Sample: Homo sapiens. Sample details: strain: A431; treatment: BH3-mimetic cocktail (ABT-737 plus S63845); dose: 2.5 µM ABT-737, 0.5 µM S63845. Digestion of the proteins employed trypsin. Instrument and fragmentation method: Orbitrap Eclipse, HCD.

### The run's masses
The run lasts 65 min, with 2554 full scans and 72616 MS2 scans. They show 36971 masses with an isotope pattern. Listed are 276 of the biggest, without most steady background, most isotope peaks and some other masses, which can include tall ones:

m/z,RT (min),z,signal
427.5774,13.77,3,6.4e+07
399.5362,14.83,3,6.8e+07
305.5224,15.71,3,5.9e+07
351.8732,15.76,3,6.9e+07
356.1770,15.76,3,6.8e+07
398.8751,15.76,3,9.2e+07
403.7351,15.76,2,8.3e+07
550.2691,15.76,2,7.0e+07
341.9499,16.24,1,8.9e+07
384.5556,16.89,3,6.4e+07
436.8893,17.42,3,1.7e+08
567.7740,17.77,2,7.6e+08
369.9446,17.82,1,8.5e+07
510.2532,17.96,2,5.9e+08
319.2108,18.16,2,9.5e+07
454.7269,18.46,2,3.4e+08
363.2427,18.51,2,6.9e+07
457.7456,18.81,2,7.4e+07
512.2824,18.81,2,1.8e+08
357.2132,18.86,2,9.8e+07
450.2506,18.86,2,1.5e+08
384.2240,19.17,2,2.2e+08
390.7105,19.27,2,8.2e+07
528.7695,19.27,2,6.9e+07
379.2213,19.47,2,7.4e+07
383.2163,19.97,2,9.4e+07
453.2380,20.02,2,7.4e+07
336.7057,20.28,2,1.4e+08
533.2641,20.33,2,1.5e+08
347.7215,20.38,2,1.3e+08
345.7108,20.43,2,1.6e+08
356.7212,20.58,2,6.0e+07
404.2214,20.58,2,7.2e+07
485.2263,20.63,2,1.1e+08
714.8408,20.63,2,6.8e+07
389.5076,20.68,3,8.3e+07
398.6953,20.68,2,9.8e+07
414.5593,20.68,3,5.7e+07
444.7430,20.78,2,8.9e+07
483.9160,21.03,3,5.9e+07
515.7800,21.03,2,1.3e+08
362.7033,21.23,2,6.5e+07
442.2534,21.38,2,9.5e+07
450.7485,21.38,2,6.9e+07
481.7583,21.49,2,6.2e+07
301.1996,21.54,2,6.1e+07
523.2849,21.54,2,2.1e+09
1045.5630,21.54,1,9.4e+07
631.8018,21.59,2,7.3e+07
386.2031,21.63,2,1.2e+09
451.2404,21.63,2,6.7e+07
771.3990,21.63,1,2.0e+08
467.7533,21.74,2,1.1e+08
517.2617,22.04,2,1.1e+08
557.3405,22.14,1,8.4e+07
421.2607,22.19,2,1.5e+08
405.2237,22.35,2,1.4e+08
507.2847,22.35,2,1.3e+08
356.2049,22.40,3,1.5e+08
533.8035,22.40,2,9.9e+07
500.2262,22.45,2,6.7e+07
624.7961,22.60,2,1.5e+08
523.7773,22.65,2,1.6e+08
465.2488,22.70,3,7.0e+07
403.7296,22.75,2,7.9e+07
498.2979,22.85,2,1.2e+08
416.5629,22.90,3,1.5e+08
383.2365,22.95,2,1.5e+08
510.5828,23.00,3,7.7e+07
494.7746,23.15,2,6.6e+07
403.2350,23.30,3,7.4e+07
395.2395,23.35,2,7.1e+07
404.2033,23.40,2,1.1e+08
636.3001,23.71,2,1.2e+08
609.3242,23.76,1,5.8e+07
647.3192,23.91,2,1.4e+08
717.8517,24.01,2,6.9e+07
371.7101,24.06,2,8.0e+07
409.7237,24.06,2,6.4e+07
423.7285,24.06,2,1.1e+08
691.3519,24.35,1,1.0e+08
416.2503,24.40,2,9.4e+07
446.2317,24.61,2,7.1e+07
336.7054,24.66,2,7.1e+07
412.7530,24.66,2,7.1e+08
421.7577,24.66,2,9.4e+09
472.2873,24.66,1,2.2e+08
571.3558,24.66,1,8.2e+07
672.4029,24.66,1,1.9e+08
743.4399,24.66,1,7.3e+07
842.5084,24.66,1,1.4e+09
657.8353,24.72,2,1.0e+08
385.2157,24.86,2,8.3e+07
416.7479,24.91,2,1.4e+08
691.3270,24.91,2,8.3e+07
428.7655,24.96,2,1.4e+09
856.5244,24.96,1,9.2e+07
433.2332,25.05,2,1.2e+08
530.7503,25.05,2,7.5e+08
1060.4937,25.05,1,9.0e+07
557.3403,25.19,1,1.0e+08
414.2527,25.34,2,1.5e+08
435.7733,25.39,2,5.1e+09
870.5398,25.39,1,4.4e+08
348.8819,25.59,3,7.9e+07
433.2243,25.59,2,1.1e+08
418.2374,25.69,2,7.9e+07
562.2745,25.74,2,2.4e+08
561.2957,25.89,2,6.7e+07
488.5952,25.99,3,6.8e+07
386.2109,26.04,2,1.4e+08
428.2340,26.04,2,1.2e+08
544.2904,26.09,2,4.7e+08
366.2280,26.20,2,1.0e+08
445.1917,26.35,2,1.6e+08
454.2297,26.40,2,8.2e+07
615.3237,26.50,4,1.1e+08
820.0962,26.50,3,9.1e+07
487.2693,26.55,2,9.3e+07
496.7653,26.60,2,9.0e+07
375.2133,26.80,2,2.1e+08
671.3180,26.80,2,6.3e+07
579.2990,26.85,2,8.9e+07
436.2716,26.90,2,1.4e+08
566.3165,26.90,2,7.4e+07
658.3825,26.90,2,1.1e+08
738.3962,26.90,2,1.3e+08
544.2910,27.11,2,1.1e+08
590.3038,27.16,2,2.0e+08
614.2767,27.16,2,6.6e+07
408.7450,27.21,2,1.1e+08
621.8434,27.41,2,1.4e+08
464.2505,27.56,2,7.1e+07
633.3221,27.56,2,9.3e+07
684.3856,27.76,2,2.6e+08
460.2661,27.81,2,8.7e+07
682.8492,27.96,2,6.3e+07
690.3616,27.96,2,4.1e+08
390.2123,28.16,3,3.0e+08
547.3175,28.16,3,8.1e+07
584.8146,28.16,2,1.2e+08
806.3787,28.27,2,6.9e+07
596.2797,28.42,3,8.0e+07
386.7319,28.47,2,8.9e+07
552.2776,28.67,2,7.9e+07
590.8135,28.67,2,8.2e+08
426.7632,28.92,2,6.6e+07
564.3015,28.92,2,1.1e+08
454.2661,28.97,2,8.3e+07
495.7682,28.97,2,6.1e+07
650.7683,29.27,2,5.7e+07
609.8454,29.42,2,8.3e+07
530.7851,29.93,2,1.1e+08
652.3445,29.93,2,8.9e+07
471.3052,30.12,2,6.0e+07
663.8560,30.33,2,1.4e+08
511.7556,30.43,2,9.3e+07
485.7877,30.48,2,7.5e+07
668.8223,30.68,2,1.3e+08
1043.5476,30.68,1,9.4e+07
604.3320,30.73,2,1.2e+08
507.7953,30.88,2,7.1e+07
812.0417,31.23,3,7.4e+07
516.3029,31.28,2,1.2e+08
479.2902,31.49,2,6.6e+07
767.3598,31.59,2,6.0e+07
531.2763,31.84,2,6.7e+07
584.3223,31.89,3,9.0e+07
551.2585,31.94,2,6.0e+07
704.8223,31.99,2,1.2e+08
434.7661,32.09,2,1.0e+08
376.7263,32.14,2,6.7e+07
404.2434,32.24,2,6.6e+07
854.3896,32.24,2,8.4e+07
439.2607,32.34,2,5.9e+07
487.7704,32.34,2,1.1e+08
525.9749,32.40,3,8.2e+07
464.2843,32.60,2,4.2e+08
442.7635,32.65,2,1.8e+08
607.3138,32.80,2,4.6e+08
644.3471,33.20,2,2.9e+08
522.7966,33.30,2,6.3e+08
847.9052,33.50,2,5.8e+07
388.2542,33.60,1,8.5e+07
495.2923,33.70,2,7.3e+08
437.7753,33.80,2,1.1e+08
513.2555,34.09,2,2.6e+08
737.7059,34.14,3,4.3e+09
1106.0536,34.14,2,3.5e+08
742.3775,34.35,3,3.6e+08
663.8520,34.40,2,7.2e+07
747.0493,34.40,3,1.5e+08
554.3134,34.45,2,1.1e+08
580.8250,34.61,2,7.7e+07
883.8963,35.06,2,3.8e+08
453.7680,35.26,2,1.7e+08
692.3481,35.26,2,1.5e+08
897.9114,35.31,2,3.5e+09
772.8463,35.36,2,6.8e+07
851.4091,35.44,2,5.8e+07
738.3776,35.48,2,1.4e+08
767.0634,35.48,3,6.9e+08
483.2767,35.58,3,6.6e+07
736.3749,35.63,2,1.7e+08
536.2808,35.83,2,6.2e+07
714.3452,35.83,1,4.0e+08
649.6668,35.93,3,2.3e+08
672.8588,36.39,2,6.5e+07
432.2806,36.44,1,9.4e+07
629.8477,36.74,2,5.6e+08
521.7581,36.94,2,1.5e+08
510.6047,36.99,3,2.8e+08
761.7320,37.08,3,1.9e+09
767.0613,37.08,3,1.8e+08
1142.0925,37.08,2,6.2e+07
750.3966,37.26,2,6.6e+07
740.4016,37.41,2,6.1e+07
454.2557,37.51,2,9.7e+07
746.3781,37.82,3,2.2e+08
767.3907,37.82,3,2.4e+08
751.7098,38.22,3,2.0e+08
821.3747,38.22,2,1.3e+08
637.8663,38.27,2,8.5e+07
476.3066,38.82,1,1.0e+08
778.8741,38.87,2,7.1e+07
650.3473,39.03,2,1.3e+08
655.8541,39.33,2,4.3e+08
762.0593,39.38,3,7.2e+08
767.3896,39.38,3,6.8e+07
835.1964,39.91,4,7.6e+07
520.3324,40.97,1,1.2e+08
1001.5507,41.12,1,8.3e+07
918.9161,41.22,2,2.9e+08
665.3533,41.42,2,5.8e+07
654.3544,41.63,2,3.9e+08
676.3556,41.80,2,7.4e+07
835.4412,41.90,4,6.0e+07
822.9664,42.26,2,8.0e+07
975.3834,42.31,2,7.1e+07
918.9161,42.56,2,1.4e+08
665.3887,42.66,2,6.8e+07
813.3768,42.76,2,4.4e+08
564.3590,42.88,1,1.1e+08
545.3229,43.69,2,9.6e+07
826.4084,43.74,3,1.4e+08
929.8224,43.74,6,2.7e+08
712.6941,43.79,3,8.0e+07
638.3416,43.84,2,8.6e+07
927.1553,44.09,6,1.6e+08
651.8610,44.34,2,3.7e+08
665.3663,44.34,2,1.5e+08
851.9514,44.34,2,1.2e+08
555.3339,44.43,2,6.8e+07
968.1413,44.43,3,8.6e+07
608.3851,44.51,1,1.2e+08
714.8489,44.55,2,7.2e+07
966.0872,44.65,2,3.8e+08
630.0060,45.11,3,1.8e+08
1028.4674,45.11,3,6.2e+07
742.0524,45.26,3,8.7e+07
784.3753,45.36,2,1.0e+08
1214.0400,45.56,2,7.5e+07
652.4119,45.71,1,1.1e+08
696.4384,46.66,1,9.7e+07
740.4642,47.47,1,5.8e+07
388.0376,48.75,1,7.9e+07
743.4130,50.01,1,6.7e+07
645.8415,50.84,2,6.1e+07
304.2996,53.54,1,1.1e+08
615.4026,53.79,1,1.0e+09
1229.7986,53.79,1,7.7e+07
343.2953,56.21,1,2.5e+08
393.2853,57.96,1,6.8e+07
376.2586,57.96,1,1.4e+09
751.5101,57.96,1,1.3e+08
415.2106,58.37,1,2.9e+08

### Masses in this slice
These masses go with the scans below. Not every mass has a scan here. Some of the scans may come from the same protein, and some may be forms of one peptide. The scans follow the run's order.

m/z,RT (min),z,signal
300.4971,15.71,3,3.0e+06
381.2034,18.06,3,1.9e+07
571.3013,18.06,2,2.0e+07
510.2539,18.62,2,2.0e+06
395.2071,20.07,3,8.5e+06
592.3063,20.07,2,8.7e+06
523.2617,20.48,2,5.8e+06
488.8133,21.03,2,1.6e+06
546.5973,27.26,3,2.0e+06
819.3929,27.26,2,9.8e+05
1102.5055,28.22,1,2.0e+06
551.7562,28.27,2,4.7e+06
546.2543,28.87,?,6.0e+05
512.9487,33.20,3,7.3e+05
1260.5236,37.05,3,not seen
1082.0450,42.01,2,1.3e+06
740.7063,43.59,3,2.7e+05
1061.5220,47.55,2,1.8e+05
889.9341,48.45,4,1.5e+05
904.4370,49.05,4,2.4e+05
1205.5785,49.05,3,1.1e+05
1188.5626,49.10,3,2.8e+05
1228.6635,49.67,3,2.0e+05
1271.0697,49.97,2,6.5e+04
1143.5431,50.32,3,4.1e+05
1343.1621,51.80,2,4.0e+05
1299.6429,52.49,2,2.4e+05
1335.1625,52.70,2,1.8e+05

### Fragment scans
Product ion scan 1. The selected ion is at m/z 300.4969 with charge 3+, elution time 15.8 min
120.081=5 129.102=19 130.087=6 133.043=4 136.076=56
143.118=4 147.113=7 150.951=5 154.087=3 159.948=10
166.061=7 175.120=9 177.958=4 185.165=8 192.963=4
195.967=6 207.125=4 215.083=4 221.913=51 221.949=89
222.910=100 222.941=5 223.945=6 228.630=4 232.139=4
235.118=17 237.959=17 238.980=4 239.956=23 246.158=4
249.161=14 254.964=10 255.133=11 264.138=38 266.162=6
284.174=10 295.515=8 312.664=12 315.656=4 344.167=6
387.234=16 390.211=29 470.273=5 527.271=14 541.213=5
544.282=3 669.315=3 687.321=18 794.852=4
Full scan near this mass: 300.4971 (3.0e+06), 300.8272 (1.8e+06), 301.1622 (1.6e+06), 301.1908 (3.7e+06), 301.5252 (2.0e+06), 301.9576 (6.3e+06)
Fragment annotation: 129.102 y1-H2O; 130.087 y1-NH3; 133.043 immonium C(cam); 147.113 y1; 185.165 a2; 266.162 y2-H2O; 284.174 y2; 315.656 y5²⁺; 344.167 y6²⁺; 470.273 y4; 669.315 y6-H2O; 687.321 y6
ID: IVGC(cam)SVHK, 90%

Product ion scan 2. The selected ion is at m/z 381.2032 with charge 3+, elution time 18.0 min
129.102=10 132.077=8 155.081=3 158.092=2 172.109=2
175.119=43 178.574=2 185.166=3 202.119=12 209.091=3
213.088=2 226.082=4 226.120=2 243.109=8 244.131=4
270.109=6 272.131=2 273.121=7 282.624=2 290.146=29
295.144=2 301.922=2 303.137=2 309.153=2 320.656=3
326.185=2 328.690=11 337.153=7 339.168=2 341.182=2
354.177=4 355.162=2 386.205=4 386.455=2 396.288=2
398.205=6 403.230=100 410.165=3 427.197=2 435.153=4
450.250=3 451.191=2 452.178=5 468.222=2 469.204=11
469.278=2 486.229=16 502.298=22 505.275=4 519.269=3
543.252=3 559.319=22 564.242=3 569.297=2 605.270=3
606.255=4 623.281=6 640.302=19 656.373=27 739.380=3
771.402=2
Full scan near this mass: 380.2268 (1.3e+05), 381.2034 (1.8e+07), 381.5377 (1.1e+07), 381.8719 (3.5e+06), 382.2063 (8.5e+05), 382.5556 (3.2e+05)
Fragment annotation: 155.081 internal PG; 158.092 y1-NH3; 175.119 y1; 202.119 y3²⁺; 213.088 internal DP; 226.082 b2-NH3; 243.109 b2; 244.131 internal KD; 270.109 internal DPG; 273.121 y2-NH3; 290.146 y2; 320.656 b6²⁺; 328.690 y6²⁺; 341.182 internal KDP; 354.177 b3-NH3; 386.205 y7²⁺; 398.205 internal KDPG; 403.230 y3; 450.250 y8²⁺; 468.222 b4-H2O; 469.204 b4-NH3; 486.229 b4; 502.298 y4; 505.275 y9-H2O²⁺; 559.319 y5; 623.281 b6-NH3; 640.302 b6; 656.373 y6; 739.380 b7; 771.402 y7
ID: NQKDPGVLDR, 99%

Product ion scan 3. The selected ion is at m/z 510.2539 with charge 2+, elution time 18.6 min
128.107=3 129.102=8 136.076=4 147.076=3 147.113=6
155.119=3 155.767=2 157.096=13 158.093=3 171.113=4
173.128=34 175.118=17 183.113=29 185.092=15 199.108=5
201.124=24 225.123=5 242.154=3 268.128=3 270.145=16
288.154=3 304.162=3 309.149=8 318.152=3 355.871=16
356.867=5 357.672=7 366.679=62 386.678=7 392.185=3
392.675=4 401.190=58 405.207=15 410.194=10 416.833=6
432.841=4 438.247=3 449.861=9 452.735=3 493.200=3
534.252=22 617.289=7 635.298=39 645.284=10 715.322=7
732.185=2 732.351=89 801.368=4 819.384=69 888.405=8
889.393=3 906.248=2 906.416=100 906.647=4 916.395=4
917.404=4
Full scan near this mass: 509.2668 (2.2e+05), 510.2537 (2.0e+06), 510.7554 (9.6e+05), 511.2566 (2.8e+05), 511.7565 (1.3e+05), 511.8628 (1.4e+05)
Fragment annotation: 157.096 internal SP-CO; 158.093 y1-NH3; 171.113 internal PT-CO; 173.128 a2; 175.118 y1; 183.113 b2-H2O; 185.092 internal SP; 199.108 internal PT; 201.124 b2; 270.145 b3-H2O; 288.154 b3; 304.162 y2; 309.149 y5-H2O²⁺; 318.152 y5²⁺; 357.672 y6-H2O²⁺; 366.679 y6²⁺; 401.190 y7-H2O²⁺; 405.207 y3; 410.194 y7²⁺; 534.252 y4; 617.289 y5-H2O; 635.298 y5; 715.322 y6-NH3; 732.351 y6; 801.368 y7-H2O; 819.384 y7; 888.405 y8-H2O; 889.393 y8-NH3; 906.416 y8
ID: ISSPTETER, 99%

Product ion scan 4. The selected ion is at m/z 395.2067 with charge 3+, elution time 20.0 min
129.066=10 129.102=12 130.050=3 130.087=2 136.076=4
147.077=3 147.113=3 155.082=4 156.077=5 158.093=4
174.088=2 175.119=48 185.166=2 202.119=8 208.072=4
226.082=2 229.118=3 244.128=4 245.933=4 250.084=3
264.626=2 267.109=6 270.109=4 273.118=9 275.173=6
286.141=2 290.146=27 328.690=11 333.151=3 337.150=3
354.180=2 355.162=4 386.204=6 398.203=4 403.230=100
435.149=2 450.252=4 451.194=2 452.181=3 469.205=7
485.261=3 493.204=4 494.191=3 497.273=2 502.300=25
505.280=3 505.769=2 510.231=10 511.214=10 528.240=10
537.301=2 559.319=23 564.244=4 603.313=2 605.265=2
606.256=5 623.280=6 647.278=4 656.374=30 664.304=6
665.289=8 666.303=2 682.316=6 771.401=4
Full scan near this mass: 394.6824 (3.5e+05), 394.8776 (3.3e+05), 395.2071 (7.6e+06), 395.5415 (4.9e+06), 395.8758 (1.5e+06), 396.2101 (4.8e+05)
Against scan 2, the neutral mass is about 42.01 Da heavier. Shared peaks include scan 2's y3²⁺, y4, y5, y6, y6²⁺, y7, y7²⁺ and y8²⁺. Moved by the same mass: scan 2's b4 to 528.240, b6 to 682.316.
Fragment annotation: 129.066 a1; 155.082 internal PG; 158.093 y1-NH3; 175.119 y1; 202.119 y3²⁺; 229.118 internal LD; 244.128 internal KD; 264.626 b4²⁺; 267.109 b2-H2O; 270.109 internal DPG; 273.118 y2-NH3; 290.146 y2; 328.690 y6²⁺; 333.151 b6-NH3²⁺; 386.204 y7²⁺; 398.203 internal KDPG; 403.230 y3; 450.252 y8²⁺; 502.300 y4; 505.280 y9-H2O²⁺; 505.769 y9-NH3²⁺; 510.231 b4-H2O; 511.214 b4-NH3; 528.240 b4; 559.319 y5; 656.374 y6; 664.304 b6-H2O; 665.289 b6-NH3; 682.316 b6; 771.401 y7
ID: (ac)-NQKDPGVLDR, 90%

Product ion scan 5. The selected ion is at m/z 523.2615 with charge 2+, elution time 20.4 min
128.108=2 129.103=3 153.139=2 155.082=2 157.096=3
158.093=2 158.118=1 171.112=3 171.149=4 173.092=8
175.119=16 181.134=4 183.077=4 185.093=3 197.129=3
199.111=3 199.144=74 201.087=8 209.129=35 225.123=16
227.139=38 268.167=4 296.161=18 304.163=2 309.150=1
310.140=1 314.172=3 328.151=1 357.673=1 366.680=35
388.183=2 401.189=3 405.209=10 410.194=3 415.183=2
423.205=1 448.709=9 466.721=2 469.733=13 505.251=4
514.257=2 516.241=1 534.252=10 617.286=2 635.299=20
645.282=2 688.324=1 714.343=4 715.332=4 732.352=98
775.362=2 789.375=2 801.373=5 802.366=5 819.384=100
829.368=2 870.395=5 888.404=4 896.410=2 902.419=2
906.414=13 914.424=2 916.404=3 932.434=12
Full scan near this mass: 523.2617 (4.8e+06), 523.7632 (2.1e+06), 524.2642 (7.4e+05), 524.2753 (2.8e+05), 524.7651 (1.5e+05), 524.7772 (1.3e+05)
Against scan 3, the neutral mass is about 26.02 Da heavier. The peaks in common include that scan's y3, y4, y5, y6, y6²⁺, y7, y7²⁺ and y8. Moved by the same mass: scan 3's b2 to 227.139, b3 to 314.172.
Fragment annotation: 157.096 internal SP-CO; 158.093 y1-NH3; 175.119 y1; 185.093 internal SP; 199.144 a2; 209.129 b2-H2O; 227.139 b2; 296.161 b3-H2O; 304.163 y2; 309.150 y5-H2O²⁺; 310.140 internal PTE-H2O; 314.172 b3; 328.151 internal PTE; 357.673 y6-H2O²⁺; 366.680 y6²⁺; 388.183 y3-NH3; 401.189 y7-H2O²⁺; 405.209 y3; 410.194 y7²⁺; 415.183 internal SPTE; 514.257 p-H2O²⁺; 516.241 y4-H2O; 534.252 y4; 617.286 y5-H2O; 635.299 y5; 714.343 y6-H2O; 715.332 y6-NH3; 732.352 y6; 801.373 y7-H2O; 819.384 y7; 888.404 y8-H2O; 906.414 y8
ID: (+26)-ISSPTETER, 70% or none of these, 30%

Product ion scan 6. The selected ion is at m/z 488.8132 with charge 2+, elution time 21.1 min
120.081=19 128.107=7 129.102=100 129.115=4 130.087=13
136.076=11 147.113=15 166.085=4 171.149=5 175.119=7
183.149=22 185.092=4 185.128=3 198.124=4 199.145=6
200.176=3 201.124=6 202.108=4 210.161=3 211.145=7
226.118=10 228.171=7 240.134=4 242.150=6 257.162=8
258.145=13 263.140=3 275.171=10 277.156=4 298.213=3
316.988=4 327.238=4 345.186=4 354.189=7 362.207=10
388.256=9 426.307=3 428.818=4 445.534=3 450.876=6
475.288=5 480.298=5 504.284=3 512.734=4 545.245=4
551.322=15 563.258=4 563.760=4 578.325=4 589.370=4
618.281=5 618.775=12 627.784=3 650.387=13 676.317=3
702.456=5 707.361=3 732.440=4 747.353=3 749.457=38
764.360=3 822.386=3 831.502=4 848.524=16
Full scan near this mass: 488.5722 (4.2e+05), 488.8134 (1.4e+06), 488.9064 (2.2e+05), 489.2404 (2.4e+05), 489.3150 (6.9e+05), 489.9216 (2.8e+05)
Fragment annotation: 129.102 y1-H2O; 130.087 y1-NH3; 136.076 immonium Y; 147.113 y1; 200.176 a2; 210.161 b2-H2O; 211.145 b2-NH3; 228.171 b2; 257.162 y2-H2O; 258.145 y2-NH3; 275.171 y2; 298.213 internal VVV; 327.238 b3; 362.207 internal VVY; 388.256 y3; 426.307 b4; 475.288 internal VVYL; 480.298 p-NH3²⁺; 504.284 internal VYLQ; 551.322 y4; 589.370 b5; 650.387 y5; 702.456 b6; 749.457 y6; 831.502 y7-NH3; 848.524 y7
ID: KVVVYLQK, 99%

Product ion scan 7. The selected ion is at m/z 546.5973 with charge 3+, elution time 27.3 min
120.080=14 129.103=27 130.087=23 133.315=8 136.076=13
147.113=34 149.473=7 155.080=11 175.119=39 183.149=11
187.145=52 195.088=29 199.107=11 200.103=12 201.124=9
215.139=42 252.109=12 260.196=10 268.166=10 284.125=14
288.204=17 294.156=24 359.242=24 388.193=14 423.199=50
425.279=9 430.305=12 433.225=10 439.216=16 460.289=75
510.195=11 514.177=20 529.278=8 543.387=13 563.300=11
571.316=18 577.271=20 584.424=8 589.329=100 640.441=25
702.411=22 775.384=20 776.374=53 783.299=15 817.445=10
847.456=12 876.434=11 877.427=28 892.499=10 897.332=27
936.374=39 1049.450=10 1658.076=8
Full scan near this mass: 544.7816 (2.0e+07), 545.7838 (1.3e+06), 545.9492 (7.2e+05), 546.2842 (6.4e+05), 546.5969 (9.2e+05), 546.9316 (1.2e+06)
Fragment annotation: 155.080 internal PG; 175.119 y1; 195.088 b2; 284.125 internal EPG; 288.204 y2; 294.156 b3; 359.242 y3; 423.199 b4; 460.289 y4; 514.177 internal PGEDD; 571.316 y5-H2O; 577.271 b6; 589.329 y5; 702.411 y6; 817.445 y7; 936.374 b9; 1049.450 b10
ID: GHVEPGEDDLETALR, 99%

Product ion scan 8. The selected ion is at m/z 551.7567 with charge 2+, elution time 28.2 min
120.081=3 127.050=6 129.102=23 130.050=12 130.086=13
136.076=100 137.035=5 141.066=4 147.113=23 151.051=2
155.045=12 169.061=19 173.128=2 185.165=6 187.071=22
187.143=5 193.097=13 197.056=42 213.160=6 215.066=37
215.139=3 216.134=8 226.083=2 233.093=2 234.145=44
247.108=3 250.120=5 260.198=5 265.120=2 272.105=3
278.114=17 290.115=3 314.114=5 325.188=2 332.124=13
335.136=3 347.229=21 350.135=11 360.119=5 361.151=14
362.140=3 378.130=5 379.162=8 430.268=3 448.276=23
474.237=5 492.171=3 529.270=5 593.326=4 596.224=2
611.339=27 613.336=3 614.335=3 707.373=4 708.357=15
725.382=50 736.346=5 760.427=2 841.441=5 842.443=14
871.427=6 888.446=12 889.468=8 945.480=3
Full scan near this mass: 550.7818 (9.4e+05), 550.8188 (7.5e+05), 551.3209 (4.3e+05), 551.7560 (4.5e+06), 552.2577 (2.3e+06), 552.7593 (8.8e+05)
Fragment annotation: 129.102 y1-H2O; 130.050 a1; 130.086 y1-NH3; 136.076 immonium Y; 147.113 y1; 187.071 a2; 187.143 internal TL-CO; 197.056 b2-H2O; 215.066 b2; 215.139 internal TL; 216.134 y2-H2O; 234.145 y2; 247.108 internal YT-H2O; 250.120 internal YN-CO; 265.120 internal YT; 278.114 internal YN; 335.136 internal GYN; 347.229 y3; 350.135 a3; 360.119 b3-H2O; 361.151 internal NYT-H2O; 378.130 b3; 379.162 internal NYT; 430.268 y4-H2O; 448.276 y4; 492.171 b4; 593.326 y5-H2O; 611.339 y5; 707.373 y6-H2O; 708.357 y6-NH3; 725.382 y6; 871.427 y7-NH3; 888.446 y7
ID: (ac)-DGYNYTLSK, 85% or none of these, 15%

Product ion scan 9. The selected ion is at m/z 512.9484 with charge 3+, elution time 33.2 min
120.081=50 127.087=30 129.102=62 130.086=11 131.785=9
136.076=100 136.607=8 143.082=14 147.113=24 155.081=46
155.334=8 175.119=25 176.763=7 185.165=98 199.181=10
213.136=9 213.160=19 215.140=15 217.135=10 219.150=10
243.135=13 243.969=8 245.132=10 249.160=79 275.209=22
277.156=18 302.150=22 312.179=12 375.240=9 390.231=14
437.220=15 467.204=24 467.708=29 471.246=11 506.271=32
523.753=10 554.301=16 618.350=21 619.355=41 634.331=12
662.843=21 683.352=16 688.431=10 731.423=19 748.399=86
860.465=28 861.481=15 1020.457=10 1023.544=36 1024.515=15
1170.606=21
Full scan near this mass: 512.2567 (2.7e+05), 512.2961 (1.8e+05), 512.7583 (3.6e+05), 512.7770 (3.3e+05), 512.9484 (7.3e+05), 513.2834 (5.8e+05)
Fragment annotation: 120.081 immonium F; 129.102 y1-H2O; 130.086 y1-NH3; 136.076 immonium Y; 147.113 y1; 185.165 a2; 213.160 b2; 275.209 y2; 302.150 internal GPF; 390.231 y3; 471.246 internal EIVE; 618.350 y5; 634.331 y10²⁺; 662.843 y11²⁺; 731.423 y6; 860.465 y7; 1023.544 y8; 1170.606 y9
ID: VIGPFYEIVEDKK, 99%

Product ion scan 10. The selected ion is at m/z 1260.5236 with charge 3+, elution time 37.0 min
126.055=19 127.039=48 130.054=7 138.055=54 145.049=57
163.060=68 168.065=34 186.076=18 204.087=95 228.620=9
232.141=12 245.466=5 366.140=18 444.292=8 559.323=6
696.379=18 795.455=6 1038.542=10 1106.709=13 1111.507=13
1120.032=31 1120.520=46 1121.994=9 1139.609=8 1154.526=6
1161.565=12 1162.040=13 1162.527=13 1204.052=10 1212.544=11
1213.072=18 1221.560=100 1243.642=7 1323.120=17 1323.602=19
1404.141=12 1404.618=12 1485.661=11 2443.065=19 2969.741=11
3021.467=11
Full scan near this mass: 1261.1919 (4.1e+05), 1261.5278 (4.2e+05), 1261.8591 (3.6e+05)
Fragment annotation: 138.055 oxonium HexNAc fragment; 168.065 oxonium HexNAc-2H2O; 186.076 oxonium HexNAc-H2O; 204.087 oxonium HexNAc; 232.141 y2; 366.140 oxonium HexHexNAc; 444.292 y4; 559.323 y5; 696.379 y6; 795.455 y7; 1038.542 y9; 1120.032 Y0²⁺; 1139.609 y10; 1221.560 Y1²⁺; 1323.120 Y2²⁺; 1404.141 Y3²⁺
ID: VTTYC(cam)N(HexNAc2Hex7)ETMTGWVHDVLGR, 90%

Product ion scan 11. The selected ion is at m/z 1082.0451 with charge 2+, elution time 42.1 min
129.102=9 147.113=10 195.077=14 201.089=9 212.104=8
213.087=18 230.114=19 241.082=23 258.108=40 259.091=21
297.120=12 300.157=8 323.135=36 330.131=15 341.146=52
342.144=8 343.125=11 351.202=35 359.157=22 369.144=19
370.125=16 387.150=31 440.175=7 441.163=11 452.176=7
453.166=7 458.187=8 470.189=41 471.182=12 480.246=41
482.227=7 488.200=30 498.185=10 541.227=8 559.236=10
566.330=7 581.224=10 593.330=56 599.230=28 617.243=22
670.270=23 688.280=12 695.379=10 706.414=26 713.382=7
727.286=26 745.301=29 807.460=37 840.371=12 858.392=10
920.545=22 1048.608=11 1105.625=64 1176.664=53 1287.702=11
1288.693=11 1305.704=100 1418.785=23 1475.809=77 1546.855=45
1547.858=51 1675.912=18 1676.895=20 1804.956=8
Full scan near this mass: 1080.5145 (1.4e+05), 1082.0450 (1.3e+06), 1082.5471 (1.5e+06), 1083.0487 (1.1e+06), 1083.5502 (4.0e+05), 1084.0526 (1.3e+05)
Fragment annotation: 129.102 y1-H2O; 147.113 y1; 201.089 internal EA; 212.104 internal TQ-H2O; 213.087 b2-H2O; 230.114 internal TQ; 241.082 internal EE-H2O; 258.108 internal QE; 259.091 internal EE; 300.157 internal GIE; 330.131 internal EEA; 341.146 b3-H2O; 351.202 y3; 359.157 b3; 369.144 internal QEE-H2O; 387.150 internal QEE; 458.187 internal QEEA; 470.189 b4-H2O; 480.246 y4; 488.200 b4; 593.330 y5; 599.230 b5-H2O; 617.243 b5; 670.270 b6-H2O; 688.280 b6; 706.414 y6; 727.286 b7-H2O; 745.301 b7; 807.460 y7; 840.371 b8-H2O; 858.392 b8; 920.545 y8; 1048.608 y9; 1105.625 y10; 1176.664 y11; 1287.702 y12-H2O; 1288.693 y12-NH3; 1305.704 y12; 1418.785 y13; 1475.809 y14; 1546.855 y15; 1547.858 y15+i; 1675.912 y16; 1804.956 y17
ID: ETQEEAGIEAGQLTIIEGFK, 99%

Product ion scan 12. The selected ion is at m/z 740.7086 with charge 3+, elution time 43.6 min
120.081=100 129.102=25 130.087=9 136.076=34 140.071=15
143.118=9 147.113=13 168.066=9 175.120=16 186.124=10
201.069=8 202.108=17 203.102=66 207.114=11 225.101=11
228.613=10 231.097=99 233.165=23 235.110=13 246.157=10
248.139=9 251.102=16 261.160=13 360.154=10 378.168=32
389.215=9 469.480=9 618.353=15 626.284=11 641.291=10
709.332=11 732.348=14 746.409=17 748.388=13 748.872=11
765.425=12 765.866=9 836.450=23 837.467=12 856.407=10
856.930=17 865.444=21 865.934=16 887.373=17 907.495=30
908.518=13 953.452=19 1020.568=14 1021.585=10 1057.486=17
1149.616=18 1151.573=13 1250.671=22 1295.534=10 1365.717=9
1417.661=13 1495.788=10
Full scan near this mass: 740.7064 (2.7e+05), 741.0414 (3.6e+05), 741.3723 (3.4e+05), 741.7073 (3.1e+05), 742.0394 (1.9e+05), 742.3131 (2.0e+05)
Fragment annotation: 120.081 immonium F; 129.102 y1-H2O; 130.087 y1-NH3; 147.113 y1; 203.102 a2; 207.114 internal SF-CO; 231.097 b2; 233.165 internal FL-CO; 235.110 internal SF; 261.160 internal FL; 360.154 b3-H2O; 378.168 b3; 389.215 y3; 618.353 y5; 748.388 y13²⁺; 765.425 y6; 836.450 y7; 856.407 b7; 856.930 y15-NH3²⁺; 865.444 y15²⁺; 907.495 y8; 1020.568 y9; 1149.616 y10; 1250.671 y11
ID: TEFLSFMNTELAAFTKNQK, 99%

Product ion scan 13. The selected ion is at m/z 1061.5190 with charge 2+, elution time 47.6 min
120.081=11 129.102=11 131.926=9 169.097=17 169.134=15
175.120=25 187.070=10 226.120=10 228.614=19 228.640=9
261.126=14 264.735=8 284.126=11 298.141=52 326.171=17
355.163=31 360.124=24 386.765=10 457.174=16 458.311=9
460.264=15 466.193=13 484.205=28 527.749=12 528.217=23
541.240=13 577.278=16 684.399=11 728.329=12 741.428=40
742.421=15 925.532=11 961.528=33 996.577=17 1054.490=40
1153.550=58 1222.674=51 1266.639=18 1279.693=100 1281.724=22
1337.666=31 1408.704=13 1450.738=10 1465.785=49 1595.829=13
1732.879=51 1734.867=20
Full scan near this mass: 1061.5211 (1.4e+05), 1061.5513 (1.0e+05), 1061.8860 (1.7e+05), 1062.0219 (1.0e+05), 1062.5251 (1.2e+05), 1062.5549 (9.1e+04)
Fragment annotation: 175.120 y1; 226.120 internal GPA; 284.126 internal EGP; 298.141 internal PAE; 355.163 internal EGPA; 360.124 b3; 457.174 b4; 458.311 y4; 528.217 b5; 541.240 internal PAEWG; 684.399 y6; 741.428 y7; 925.532 y9; 996.577 y10; 1222.674 y12; 1279.693 y13; 1465.785 y14
ID: (ac)-MEGPAEWGPEAALGPEAVLR, 99%

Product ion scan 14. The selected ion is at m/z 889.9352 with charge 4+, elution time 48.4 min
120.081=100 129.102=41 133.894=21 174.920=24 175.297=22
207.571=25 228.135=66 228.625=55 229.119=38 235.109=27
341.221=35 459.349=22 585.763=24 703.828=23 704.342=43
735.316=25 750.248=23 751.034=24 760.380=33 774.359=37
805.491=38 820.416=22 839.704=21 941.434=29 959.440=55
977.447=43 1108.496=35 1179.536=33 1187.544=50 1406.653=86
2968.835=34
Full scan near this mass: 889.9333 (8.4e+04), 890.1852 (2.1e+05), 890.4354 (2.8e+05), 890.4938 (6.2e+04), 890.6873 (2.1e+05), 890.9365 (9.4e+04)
Fragment annotation: 120.081 immonium F; 129.102 y1-H2O; 228.135 internal LN; 229.119 internal LD; 235.109 internal FS; 585.763 b11-NH3²⁺; 703.828 y13²⁺; 760.380 y14²⁺; 774.359 b7; 941.434 b9-H2O; 959.440 b9; 977.447 y8; 1108.496 y9; 1179.536 y10; 1187.544 b11; 1406.653 y13
ID: KLDTNSDGQLDFSEFLNLIGGLAMAC(cam)HDSFLK, 90%

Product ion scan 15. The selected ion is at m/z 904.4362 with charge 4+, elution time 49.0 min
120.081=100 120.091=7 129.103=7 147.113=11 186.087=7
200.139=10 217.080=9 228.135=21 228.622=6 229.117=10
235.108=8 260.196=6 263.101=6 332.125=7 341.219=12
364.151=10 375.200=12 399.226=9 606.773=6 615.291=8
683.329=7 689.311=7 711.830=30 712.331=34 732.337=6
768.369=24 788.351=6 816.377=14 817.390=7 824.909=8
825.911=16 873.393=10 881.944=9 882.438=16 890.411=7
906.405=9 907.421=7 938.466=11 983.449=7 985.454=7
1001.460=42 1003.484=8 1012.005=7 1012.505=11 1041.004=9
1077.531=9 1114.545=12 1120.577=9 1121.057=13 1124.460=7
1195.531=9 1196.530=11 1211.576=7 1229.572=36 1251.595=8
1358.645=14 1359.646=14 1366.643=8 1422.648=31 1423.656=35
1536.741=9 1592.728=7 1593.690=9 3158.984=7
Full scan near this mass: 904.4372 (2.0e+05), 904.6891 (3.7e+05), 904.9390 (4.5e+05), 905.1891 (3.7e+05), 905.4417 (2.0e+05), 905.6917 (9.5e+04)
Fragment annotation: 120.081 immonium F; 129.103 y1-H2O; 147.113 y1; 186.087 internal GQ; 200.139 internal LN-CO; 217.080 internal DT; 228.135 internal LN; 229.117 internal LD; 235.108 internal FS; 260.196 y2; 263.101 internal DF; 341.219 internal LNL; 364.151 internal FSE; 375.200 internal FLN; 399.226 b3; 606.773 b11-NH3²⁺; 615.291 b11²⁺; 683.329 y12²⁺; 711.830 y13²⁺; 712.331 y13²⁺+i; 732.337 b13²⁺; 768.369 y14²⁺; 788.351 b14-NH3²⁺; 816.377 b7; 824.909 y15²⁺; 873.393 b8; 881.944 y16²⁺; 882.438 y16²⁺+i; 906.405 y7; 938.466 y17²⁺; 983.449 b9-H2O; 1001.460 b9; 1003.484 y18-NH3²⁺; 1012.005 y18²⁺; 1012.505 y18²⁺+i; 1114.545 b10; 1195.531 y10; 1196.530 y10+i; 1211.576 b11-H2O; 1229.572 b11; 1358.645 b12-H2O; 1359.646 b12-H2O+i; 1422.648 y13; 1423.656 y13+i; 1592.728 b14
ID: (ac)-KLDTNSDGQLDFSEFLNLIGGLAM(ox)AC(cam)HDSFLK, 50% or none of these, 50%

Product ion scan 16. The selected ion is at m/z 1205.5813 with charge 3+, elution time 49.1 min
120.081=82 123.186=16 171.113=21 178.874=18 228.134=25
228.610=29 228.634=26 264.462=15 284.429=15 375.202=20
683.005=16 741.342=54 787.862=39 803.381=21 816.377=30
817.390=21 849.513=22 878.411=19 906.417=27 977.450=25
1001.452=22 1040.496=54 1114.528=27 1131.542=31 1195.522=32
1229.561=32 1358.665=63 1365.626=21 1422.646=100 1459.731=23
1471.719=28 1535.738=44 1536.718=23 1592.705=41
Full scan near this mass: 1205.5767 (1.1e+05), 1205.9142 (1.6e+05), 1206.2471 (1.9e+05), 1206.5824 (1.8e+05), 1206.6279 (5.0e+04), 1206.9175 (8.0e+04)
Fragment annotation: 120.081 immonium F; 171.113 b1; 228.134 internal LN; 375.202 internal FLN; 816.377 b7; 906.417 y7; 977.450 y8; 1001.452 b9; 1040.496 b18²⁺; 1114.528 b10; 1195.522 y10; 1229.561 b11; 1365.626 y12; 1422.646 y13; 1535.738 y14; 1592.705 b14
ID: (ac)-KLDTNSDGQLDFSEFLNLIGGLAM(ox)AC(cam)HDSFLK, 40% or none of these, 60%

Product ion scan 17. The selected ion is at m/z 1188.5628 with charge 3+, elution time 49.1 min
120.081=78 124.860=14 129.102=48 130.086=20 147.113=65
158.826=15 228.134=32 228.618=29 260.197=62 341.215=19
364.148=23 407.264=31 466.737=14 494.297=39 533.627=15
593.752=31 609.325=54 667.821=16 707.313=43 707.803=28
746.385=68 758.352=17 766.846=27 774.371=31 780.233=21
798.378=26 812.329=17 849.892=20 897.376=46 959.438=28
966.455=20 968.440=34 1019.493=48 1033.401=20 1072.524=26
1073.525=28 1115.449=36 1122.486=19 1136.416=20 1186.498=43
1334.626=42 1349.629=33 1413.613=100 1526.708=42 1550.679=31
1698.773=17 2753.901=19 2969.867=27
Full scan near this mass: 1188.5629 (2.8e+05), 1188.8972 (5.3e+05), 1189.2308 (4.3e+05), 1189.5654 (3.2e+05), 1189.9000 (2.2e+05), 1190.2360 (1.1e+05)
Compared with scan 14, this peptide measures about 6.95 Da heavier. The peaks in common include that scan's b7 and b9. Shifted by that mass, divided by the ion's charge: scan 14's y9 to 1115.449, y10 to 1186.498, y13 to 1413.613, y13²⁺ to 707.313.
Fragment annotation: 120.081 immonium F; 129.102 y1-H2O; 130.086 y1-NH3; 147.113 y1; 228.134 internal LN; 260.197 y2; 364.148 internal FSE; 407.264 y3; 494.297 y4; 593.752 y10²⁺; 609.325 y5; 667.821 b12²⁺; 707.313 y13²⁺; 746.385 y6; 766.846 b14-H2O²⁺; 774.371 b7; 897.376 y7; 959.438 b9; 1019.493 b18²⁺; 1072.524 b10; 1073.525 b10+i; 1115.449 y9; 1122.486 y10-CH4SO; 1186.498 y10; 1334.626 b12; 1413.613 y13; 1526.708 y14; 1550.679 b14
ID: KLDTNSDGQLDFSEFLNLIGGLAM(ox)AC(triox)HDSFLK, 90%

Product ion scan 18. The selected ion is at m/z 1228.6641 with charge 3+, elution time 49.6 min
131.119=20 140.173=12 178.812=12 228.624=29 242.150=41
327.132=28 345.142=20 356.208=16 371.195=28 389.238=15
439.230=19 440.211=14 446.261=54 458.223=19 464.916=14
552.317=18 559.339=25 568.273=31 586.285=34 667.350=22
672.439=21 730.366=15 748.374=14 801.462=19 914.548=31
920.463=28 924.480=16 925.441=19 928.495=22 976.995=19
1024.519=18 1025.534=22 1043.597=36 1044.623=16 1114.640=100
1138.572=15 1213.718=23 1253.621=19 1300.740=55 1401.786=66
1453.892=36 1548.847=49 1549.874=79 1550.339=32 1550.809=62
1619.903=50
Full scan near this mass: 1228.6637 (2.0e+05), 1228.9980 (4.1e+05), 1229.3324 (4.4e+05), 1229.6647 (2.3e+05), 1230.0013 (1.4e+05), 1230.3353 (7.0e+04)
Fragment annotation: 242.150 b2; 327.132 internal QES-H2O; 345.142 internal QES; 371.195 b3; 389.238 y3; 439.230 internal PGNAV; 440.211 b4-H2O; 446.261 y4; 458.223 b4; 552.317 internal PGNAVI; 559.339 y5; 568.273 b5-H2O; 586.285 b5; 672.439 y6; 801.462 y7; 914.548 y8; 925.441 b9; 1024.519 b10; 1043.597 y9; 1114.640 y10; 1213.718 y11; 1300.740 y12; 1401.786 y13; 1548.847 y14; 1549.874 y29²⁺; 1619.903 y15
ID: LQESQPGNAVIDKETIDLLAFTSVAELELLGLEK, 99%

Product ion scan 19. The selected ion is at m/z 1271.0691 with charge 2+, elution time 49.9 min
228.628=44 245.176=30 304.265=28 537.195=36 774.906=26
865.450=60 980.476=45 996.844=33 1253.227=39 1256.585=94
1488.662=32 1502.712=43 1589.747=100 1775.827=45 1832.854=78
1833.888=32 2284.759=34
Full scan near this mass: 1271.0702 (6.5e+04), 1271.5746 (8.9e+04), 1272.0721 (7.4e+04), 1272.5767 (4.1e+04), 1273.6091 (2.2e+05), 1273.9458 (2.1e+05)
Fragment annotation: 865.450 y7; 980.476 y8; 1256.585 y10; 1502.712 y12; 1589.747 y13; 1775.827 y14; 1832.854 y15
ID: TEAEMFGWSFVFEDFVSDELR, 90%

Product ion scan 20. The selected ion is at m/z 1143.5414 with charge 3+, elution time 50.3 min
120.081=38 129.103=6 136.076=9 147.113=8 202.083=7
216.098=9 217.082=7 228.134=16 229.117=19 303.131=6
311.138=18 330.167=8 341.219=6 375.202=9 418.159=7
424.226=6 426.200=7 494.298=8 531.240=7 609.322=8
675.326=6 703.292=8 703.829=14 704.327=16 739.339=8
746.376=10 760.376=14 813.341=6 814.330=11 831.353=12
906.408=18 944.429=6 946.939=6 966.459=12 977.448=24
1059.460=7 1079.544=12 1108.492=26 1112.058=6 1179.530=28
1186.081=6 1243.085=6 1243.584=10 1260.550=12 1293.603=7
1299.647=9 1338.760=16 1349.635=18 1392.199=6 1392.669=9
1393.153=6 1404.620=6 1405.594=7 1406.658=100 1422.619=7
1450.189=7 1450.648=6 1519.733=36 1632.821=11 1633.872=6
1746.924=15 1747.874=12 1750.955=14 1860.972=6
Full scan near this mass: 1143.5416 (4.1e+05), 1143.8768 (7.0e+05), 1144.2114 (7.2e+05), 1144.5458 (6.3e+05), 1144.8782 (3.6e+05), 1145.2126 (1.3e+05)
Relative to scan 14, this peptide measures about 128.11 Da lighter. Shared peaks include scan 14's y8, y9, y10, y13, y13²⁺ and y14²⁺.
Fragment annotation: 120.081 immonium F; 129.103 y1-H2O; 147.113 y1; 202.083 internal NS; 216.098 internal TN; 217.082 internal DT; 228.134 internal LN; 229.117 b2; 303.131 internal TNS; 330.167 b3; 341.219 internal LNL; 375.202 internal FLN; 418.159 internal DTNS; 426.200 b4-H2O; 494.298 y4; 531.240 b5; 609.322 y5; 675.326 y12²⁺; 703.292 b7; 703.829 y13²⁺; 704.327 y13²⁺+i; 746.376 y6; 760.376 y14²⁺; 813.341 b8-H2O; 814.330 b8-NH3; 831.353 b8; 906.408 y7; 944.429 b9; 977.448 y8; 1059.460 b10; 1108.492 y9; 1112.058 y20²⁺; 1179.530 y10; 1243.085 y22²⁺; 1243.584 y22²⁺+i; 1299.647 y23²⁺; 1349.635 y12; 1392.199 y25²⁺; 1405.594 b13-NH3; 1406.658 y13; 1422.619 b13; 1519.733 y14; 1632.821 y15
ID: LDTNSDGQLDFSEFLNLIGGLAMAC(cam)HDSFLK, 99%

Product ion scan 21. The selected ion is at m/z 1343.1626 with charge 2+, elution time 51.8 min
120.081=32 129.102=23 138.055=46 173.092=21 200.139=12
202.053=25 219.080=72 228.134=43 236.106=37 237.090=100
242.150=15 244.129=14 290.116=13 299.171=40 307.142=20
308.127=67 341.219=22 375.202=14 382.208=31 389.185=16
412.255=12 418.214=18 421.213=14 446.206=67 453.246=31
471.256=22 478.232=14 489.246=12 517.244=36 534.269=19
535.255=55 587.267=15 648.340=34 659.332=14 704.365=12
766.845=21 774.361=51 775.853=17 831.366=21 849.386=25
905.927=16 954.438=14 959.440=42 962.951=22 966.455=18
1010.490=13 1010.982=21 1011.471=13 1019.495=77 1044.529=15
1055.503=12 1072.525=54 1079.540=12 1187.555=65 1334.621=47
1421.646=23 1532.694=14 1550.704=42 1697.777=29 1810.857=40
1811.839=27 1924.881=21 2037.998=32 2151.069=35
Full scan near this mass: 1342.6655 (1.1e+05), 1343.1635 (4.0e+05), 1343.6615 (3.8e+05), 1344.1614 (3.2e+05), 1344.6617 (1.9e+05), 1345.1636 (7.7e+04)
Relative to scan 14, the neutral mass is about 871.40 Da lighter. Recurring here: scan 14's b7, b9 and b11. Moved by the same mass: scan 14's y9 to 237.090 (y2 here), y10 to 308.127 (y3 here), y13 to 535.255 (y6 here).
Fragment annotation: 120.081 immonium F; 173.092 y2-CH4SO; 200.139 internal LN-CO; 219.080 y2-H2O; 228.134 internal LN; 237.090 y2; 242.150 internal QL; 244.129 y3-CH4SO; 290.116 y3-H2O; 299.171 internal GQL; 308.127 y3; 341.219 internal LNL; 375.202 internal FLN; 389.185 internal GLAM(ox); 421.213 y4; 471.256 y6-CH4SO; 478.232 y5; 535.255 y6; 648.340 y7; 659.332 b6; 766.845 b14-H2O²⁺; 774.361 b7; 775.853 b14²⁺; 849.386 b15²⁺; 905.927 b16²⁺; 954.438 b17-NH3²⁺; 959.440 b9; 962.951 b17²⁺; 1010.490 b18-H2O²⁺; 1010.982 b18-NH3²⁺; 1019.495 b18²⁺; 1044.529 a10; 1055.503 b10-NH3; 1072.525 b10; 1187.555 b11; 1334.621 b12; 1421.646 b13; 1532.694 b14-H2O; 1550.704 b14; 1697.777 b15; 1810.857 b16; 1924.881 b17; 2037.998 b18; 2151.069 b19
ID: KLDTNSDGQLDFSEFLNLIGGLAM(ox)A, 99%

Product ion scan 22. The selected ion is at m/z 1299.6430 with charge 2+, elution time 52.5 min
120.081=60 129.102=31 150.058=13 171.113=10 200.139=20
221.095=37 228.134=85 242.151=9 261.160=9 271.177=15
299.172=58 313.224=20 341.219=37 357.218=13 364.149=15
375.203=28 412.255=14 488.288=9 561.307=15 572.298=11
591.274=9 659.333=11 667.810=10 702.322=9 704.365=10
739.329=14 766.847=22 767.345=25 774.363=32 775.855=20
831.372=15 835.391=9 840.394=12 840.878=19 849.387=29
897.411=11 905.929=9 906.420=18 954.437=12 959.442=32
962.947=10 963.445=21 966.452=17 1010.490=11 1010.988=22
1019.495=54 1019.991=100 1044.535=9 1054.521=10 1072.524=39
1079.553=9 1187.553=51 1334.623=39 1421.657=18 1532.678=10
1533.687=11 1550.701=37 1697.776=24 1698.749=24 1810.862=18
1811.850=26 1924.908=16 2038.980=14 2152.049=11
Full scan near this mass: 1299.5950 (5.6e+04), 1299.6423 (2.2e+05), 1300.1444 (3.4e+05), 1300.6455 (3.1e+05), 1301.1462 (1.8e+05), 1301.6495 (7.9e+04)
Compared with scan 14, the neutral mass is about 958.44 Da lighter. Shared peaks include scan 14's b7, b9 and b11. Shifted by that mass: scan 14's y9 to 150.058 (y1 here), y10 to 221.095 (y2 here).
Fragment annotation: 120.081 immonium F; 150.058 y1; 171.113 internal IG; 200.139 internal LN-CO; 221.095 y2; 228.134 internal LN; 242.151 internal QL; 261.160 internal FL; 299.172 internal GQL; 341.219 internal LNL; 357.218 b3; 364.149 internal FSE; 375.203 internal FLN; 488.288 internal FLNL; 561.307 y6; 572.298 b5; 659.333 b6; 667.810 b12²⁺; 702.322 b13-H2O²⁺; 766.847 b14-H2O²⁺; 767.345 b14-NH3²⁺; 774.363 b7; 775.855 b14²⁺; 831.372 b8; 840.394 b15-H2O²⁺; 840.878 b15-NH3²⁺; 849.387 b15²⁺; 897.411 b16-NH3²⁺; 905.929 b16²⁺; 954.437 b17-NH3²⁺; 959.442 b9; 962.947 b17²⁺; 963.445 b17²⁺+i; 1010.490 b18-H2O²⁺; 1010.988 b18-NH3²⁺; 1019.495 b18²⁺; 1019.991 b18²⁺+i; 1044.535 a10; 1054.521 b10-H2O; 1072.524 b10; 1187.553 b11; 1334.623 b12; 1421.657 b13; 1532.678 b14-H2O; 1533.687 b14-NH3; 1550.701 b14; 1697.776 b15; 1810.862 b16; 1811.850 b16+i; 1924.908 b17
ID: KLDTNSDGQLDFSEFLNLIGGLAM, 99%

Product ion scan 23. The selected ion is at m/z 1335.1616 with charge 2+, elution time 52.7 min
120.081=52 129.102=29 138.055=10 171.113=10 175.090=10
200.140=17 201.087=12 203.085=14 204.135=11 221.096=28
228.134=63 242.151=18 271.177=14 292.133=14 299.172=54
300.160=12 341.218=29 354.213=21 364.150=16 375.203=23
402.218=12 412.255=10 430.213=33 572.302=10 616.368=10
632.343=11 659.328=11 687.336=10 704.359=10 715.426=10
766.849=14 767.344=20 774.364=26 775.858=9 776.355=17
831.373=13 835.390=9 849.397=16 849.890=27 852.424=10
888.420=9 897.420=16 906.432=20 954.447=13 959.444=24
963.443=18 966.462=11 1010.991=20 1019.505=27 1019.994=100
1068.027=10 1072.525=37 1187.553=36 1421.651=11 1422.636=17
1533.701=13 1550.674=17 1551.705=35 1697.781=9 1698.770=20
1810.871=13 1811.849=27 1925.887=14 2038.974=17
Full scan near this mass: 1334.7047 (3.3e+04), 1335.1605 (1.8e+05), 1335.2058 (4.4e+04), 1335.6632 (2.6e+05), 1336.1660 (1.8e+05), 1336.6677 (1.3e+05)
Against scan 21, the neutral mass is about 16.00 Da lighter. The peaks in common include scan 21's b11, b13, b14, b14²⁺, b15, b15²⁺, b16 and b18²⁺. Moved by the same mass: scan 21's y3 to 292.133, y7 to 632.343.
Fragment annotation: 120.081 immonium F; 203.085 y2-H2O; 221.096 y2; 228.134 internal IGG; 242.151 internal GLA; 292.133 y3; 299.172 internal GQL; 341.218 internal LNL; 364.150 internal FSE; 375.203 internal FLN; 572.302 b5; 632.343 y7; 659.328 b6; 766.849 b14-H2O²⁺; 767.344 b14-NH3²⁺; 774.364 b7; 775.858 b14²⁺; 776.355 b14²⁺+i; 831.373 b8; 849.397 b15²⁺; 897.420 b16-NH3²⁺; 954.447 b17-NH3²⁺; 959.444 b9; 1010.991 b18-NH3²⁺; 1019.505 b18²⁺; 1072.525 b10; 1187.553 b11; 1421.651 b13; 1550.674 b14; 1697.781 b15; 1810.871 b16
ID: KLDTNSDGQLDFSEFLNLIGGLAMA, 99%

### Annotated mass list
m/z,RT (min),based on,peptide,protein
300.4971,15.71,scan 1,IVGC(cam)SVHK,HNRNPC (or a close relative)
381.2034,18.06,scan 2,NQKDPGVLDR,S100A11
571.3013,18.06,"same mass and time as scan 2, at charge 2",NQKDPGVLDR,S100A11
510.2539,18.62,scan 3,ISSPTETER,S100A11
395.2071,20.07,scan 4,(ac)-NQKDPGVLDR,S100A11
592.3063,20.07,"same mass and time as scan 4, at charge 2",(ac)-NQKDPGVLDR,S100A11
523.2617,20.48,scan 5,(+26)-ISSPTETER (uncertain),"S100A11, if the peptide is right"
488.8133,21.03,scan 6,KVVVYLQK,CTSC
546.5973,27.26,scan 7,GHVEPGEDDLETALR,NUDT2
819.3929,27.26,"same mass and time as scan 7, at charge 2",GHVEPGEDDLETALR,NUDT2
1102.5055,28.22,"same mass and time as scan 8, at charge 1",(ac)-DGYNYTLSK,S100A11
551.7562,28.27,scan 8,(ac)-DGYNYTLSK,S100A11
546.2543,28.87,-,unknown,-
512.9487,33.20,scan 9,VIGPFYEIVEDKK,ACBD5
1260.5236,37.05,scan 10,VTTYC(cam)N(HexNAc2Hex7)ETMTGWVHDVLGR,CTSC
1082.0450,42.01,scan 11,ETQEEAGIEAGQLTIIEGFK,NUDT2
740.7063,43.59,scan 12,TEFLSFMNTELAAFTKNQK,S100A11
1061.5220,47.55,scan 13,(ac)-MEGPAEWGPEAALGPEAVLR,SOWAHC
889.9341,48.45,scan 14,KLDTNSDGQLDFSEFLNLIGGLAMAC(cam)HDSFLK,S100A11
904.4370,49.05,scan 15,(ac)-KLDTNSDGQLDFSEFLNLIGGLAM(ox)AC(cam)HDSFLK (uncertain),"S100A11, if the peptide is right"
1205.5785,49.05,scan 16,(ac)-KLDTNSDGQLDFSEFLNLIGGLAM(ox)AC(cam)HDSFLK (only a guess),"S100A11, if the peptide is right"
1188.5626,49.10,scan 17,KLDTNSDGQLDFSEFLNLIGGLAM(ox)AC(triox)HDSFLK,S100A11
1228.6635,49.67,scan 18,LQESQPGNAVIDKETIDLLAFTSVAELELLGLEK,SDE2
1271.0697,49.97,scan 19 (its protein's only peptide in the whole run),TEAEMFGWSFVFEDFVSDELR,SUMF2 (rests on one peptide)
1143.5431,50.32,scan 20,LDTNSDGQLDFSEFLNLIGGLAMAC(cam)HDSFLK,S100A11
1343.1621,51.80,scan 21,KLDTNSDGQLDFSEFLNLIGGLAM(ox)A,S100A11
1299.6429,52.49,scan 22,KLDTNSDGQLDFSEFLNLIGGLAM,S100A11
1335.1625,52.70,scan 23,KLDTNSDGQLDFSEFLNLIGGLAMA,S100A11

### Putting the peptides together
- Scans 2, 3, 4, 8, 12, 14, 17, 20, 21, 22 and 23: 8 peptides of Protein S100-A11 (S100A11, P31949). These scans cover residues 4-12, 28-62 and 66-97 of its 105 residues. Scans 5, 15 and 16 may belong here too.
- Scans 6 and 10: 2 peptides of Dipeptidyl peptidase 1 (CTSC, P53634). These scans cover residues 63-70 and 114-132 of its 463 residues.
- Scans 7 and 11: 2 peptides of Bis(5'-nucleosyl)-tetraphosphatase [asymmetrical] (NUDT2, P50583). These scans cover residues 43-77 of its 147 residues.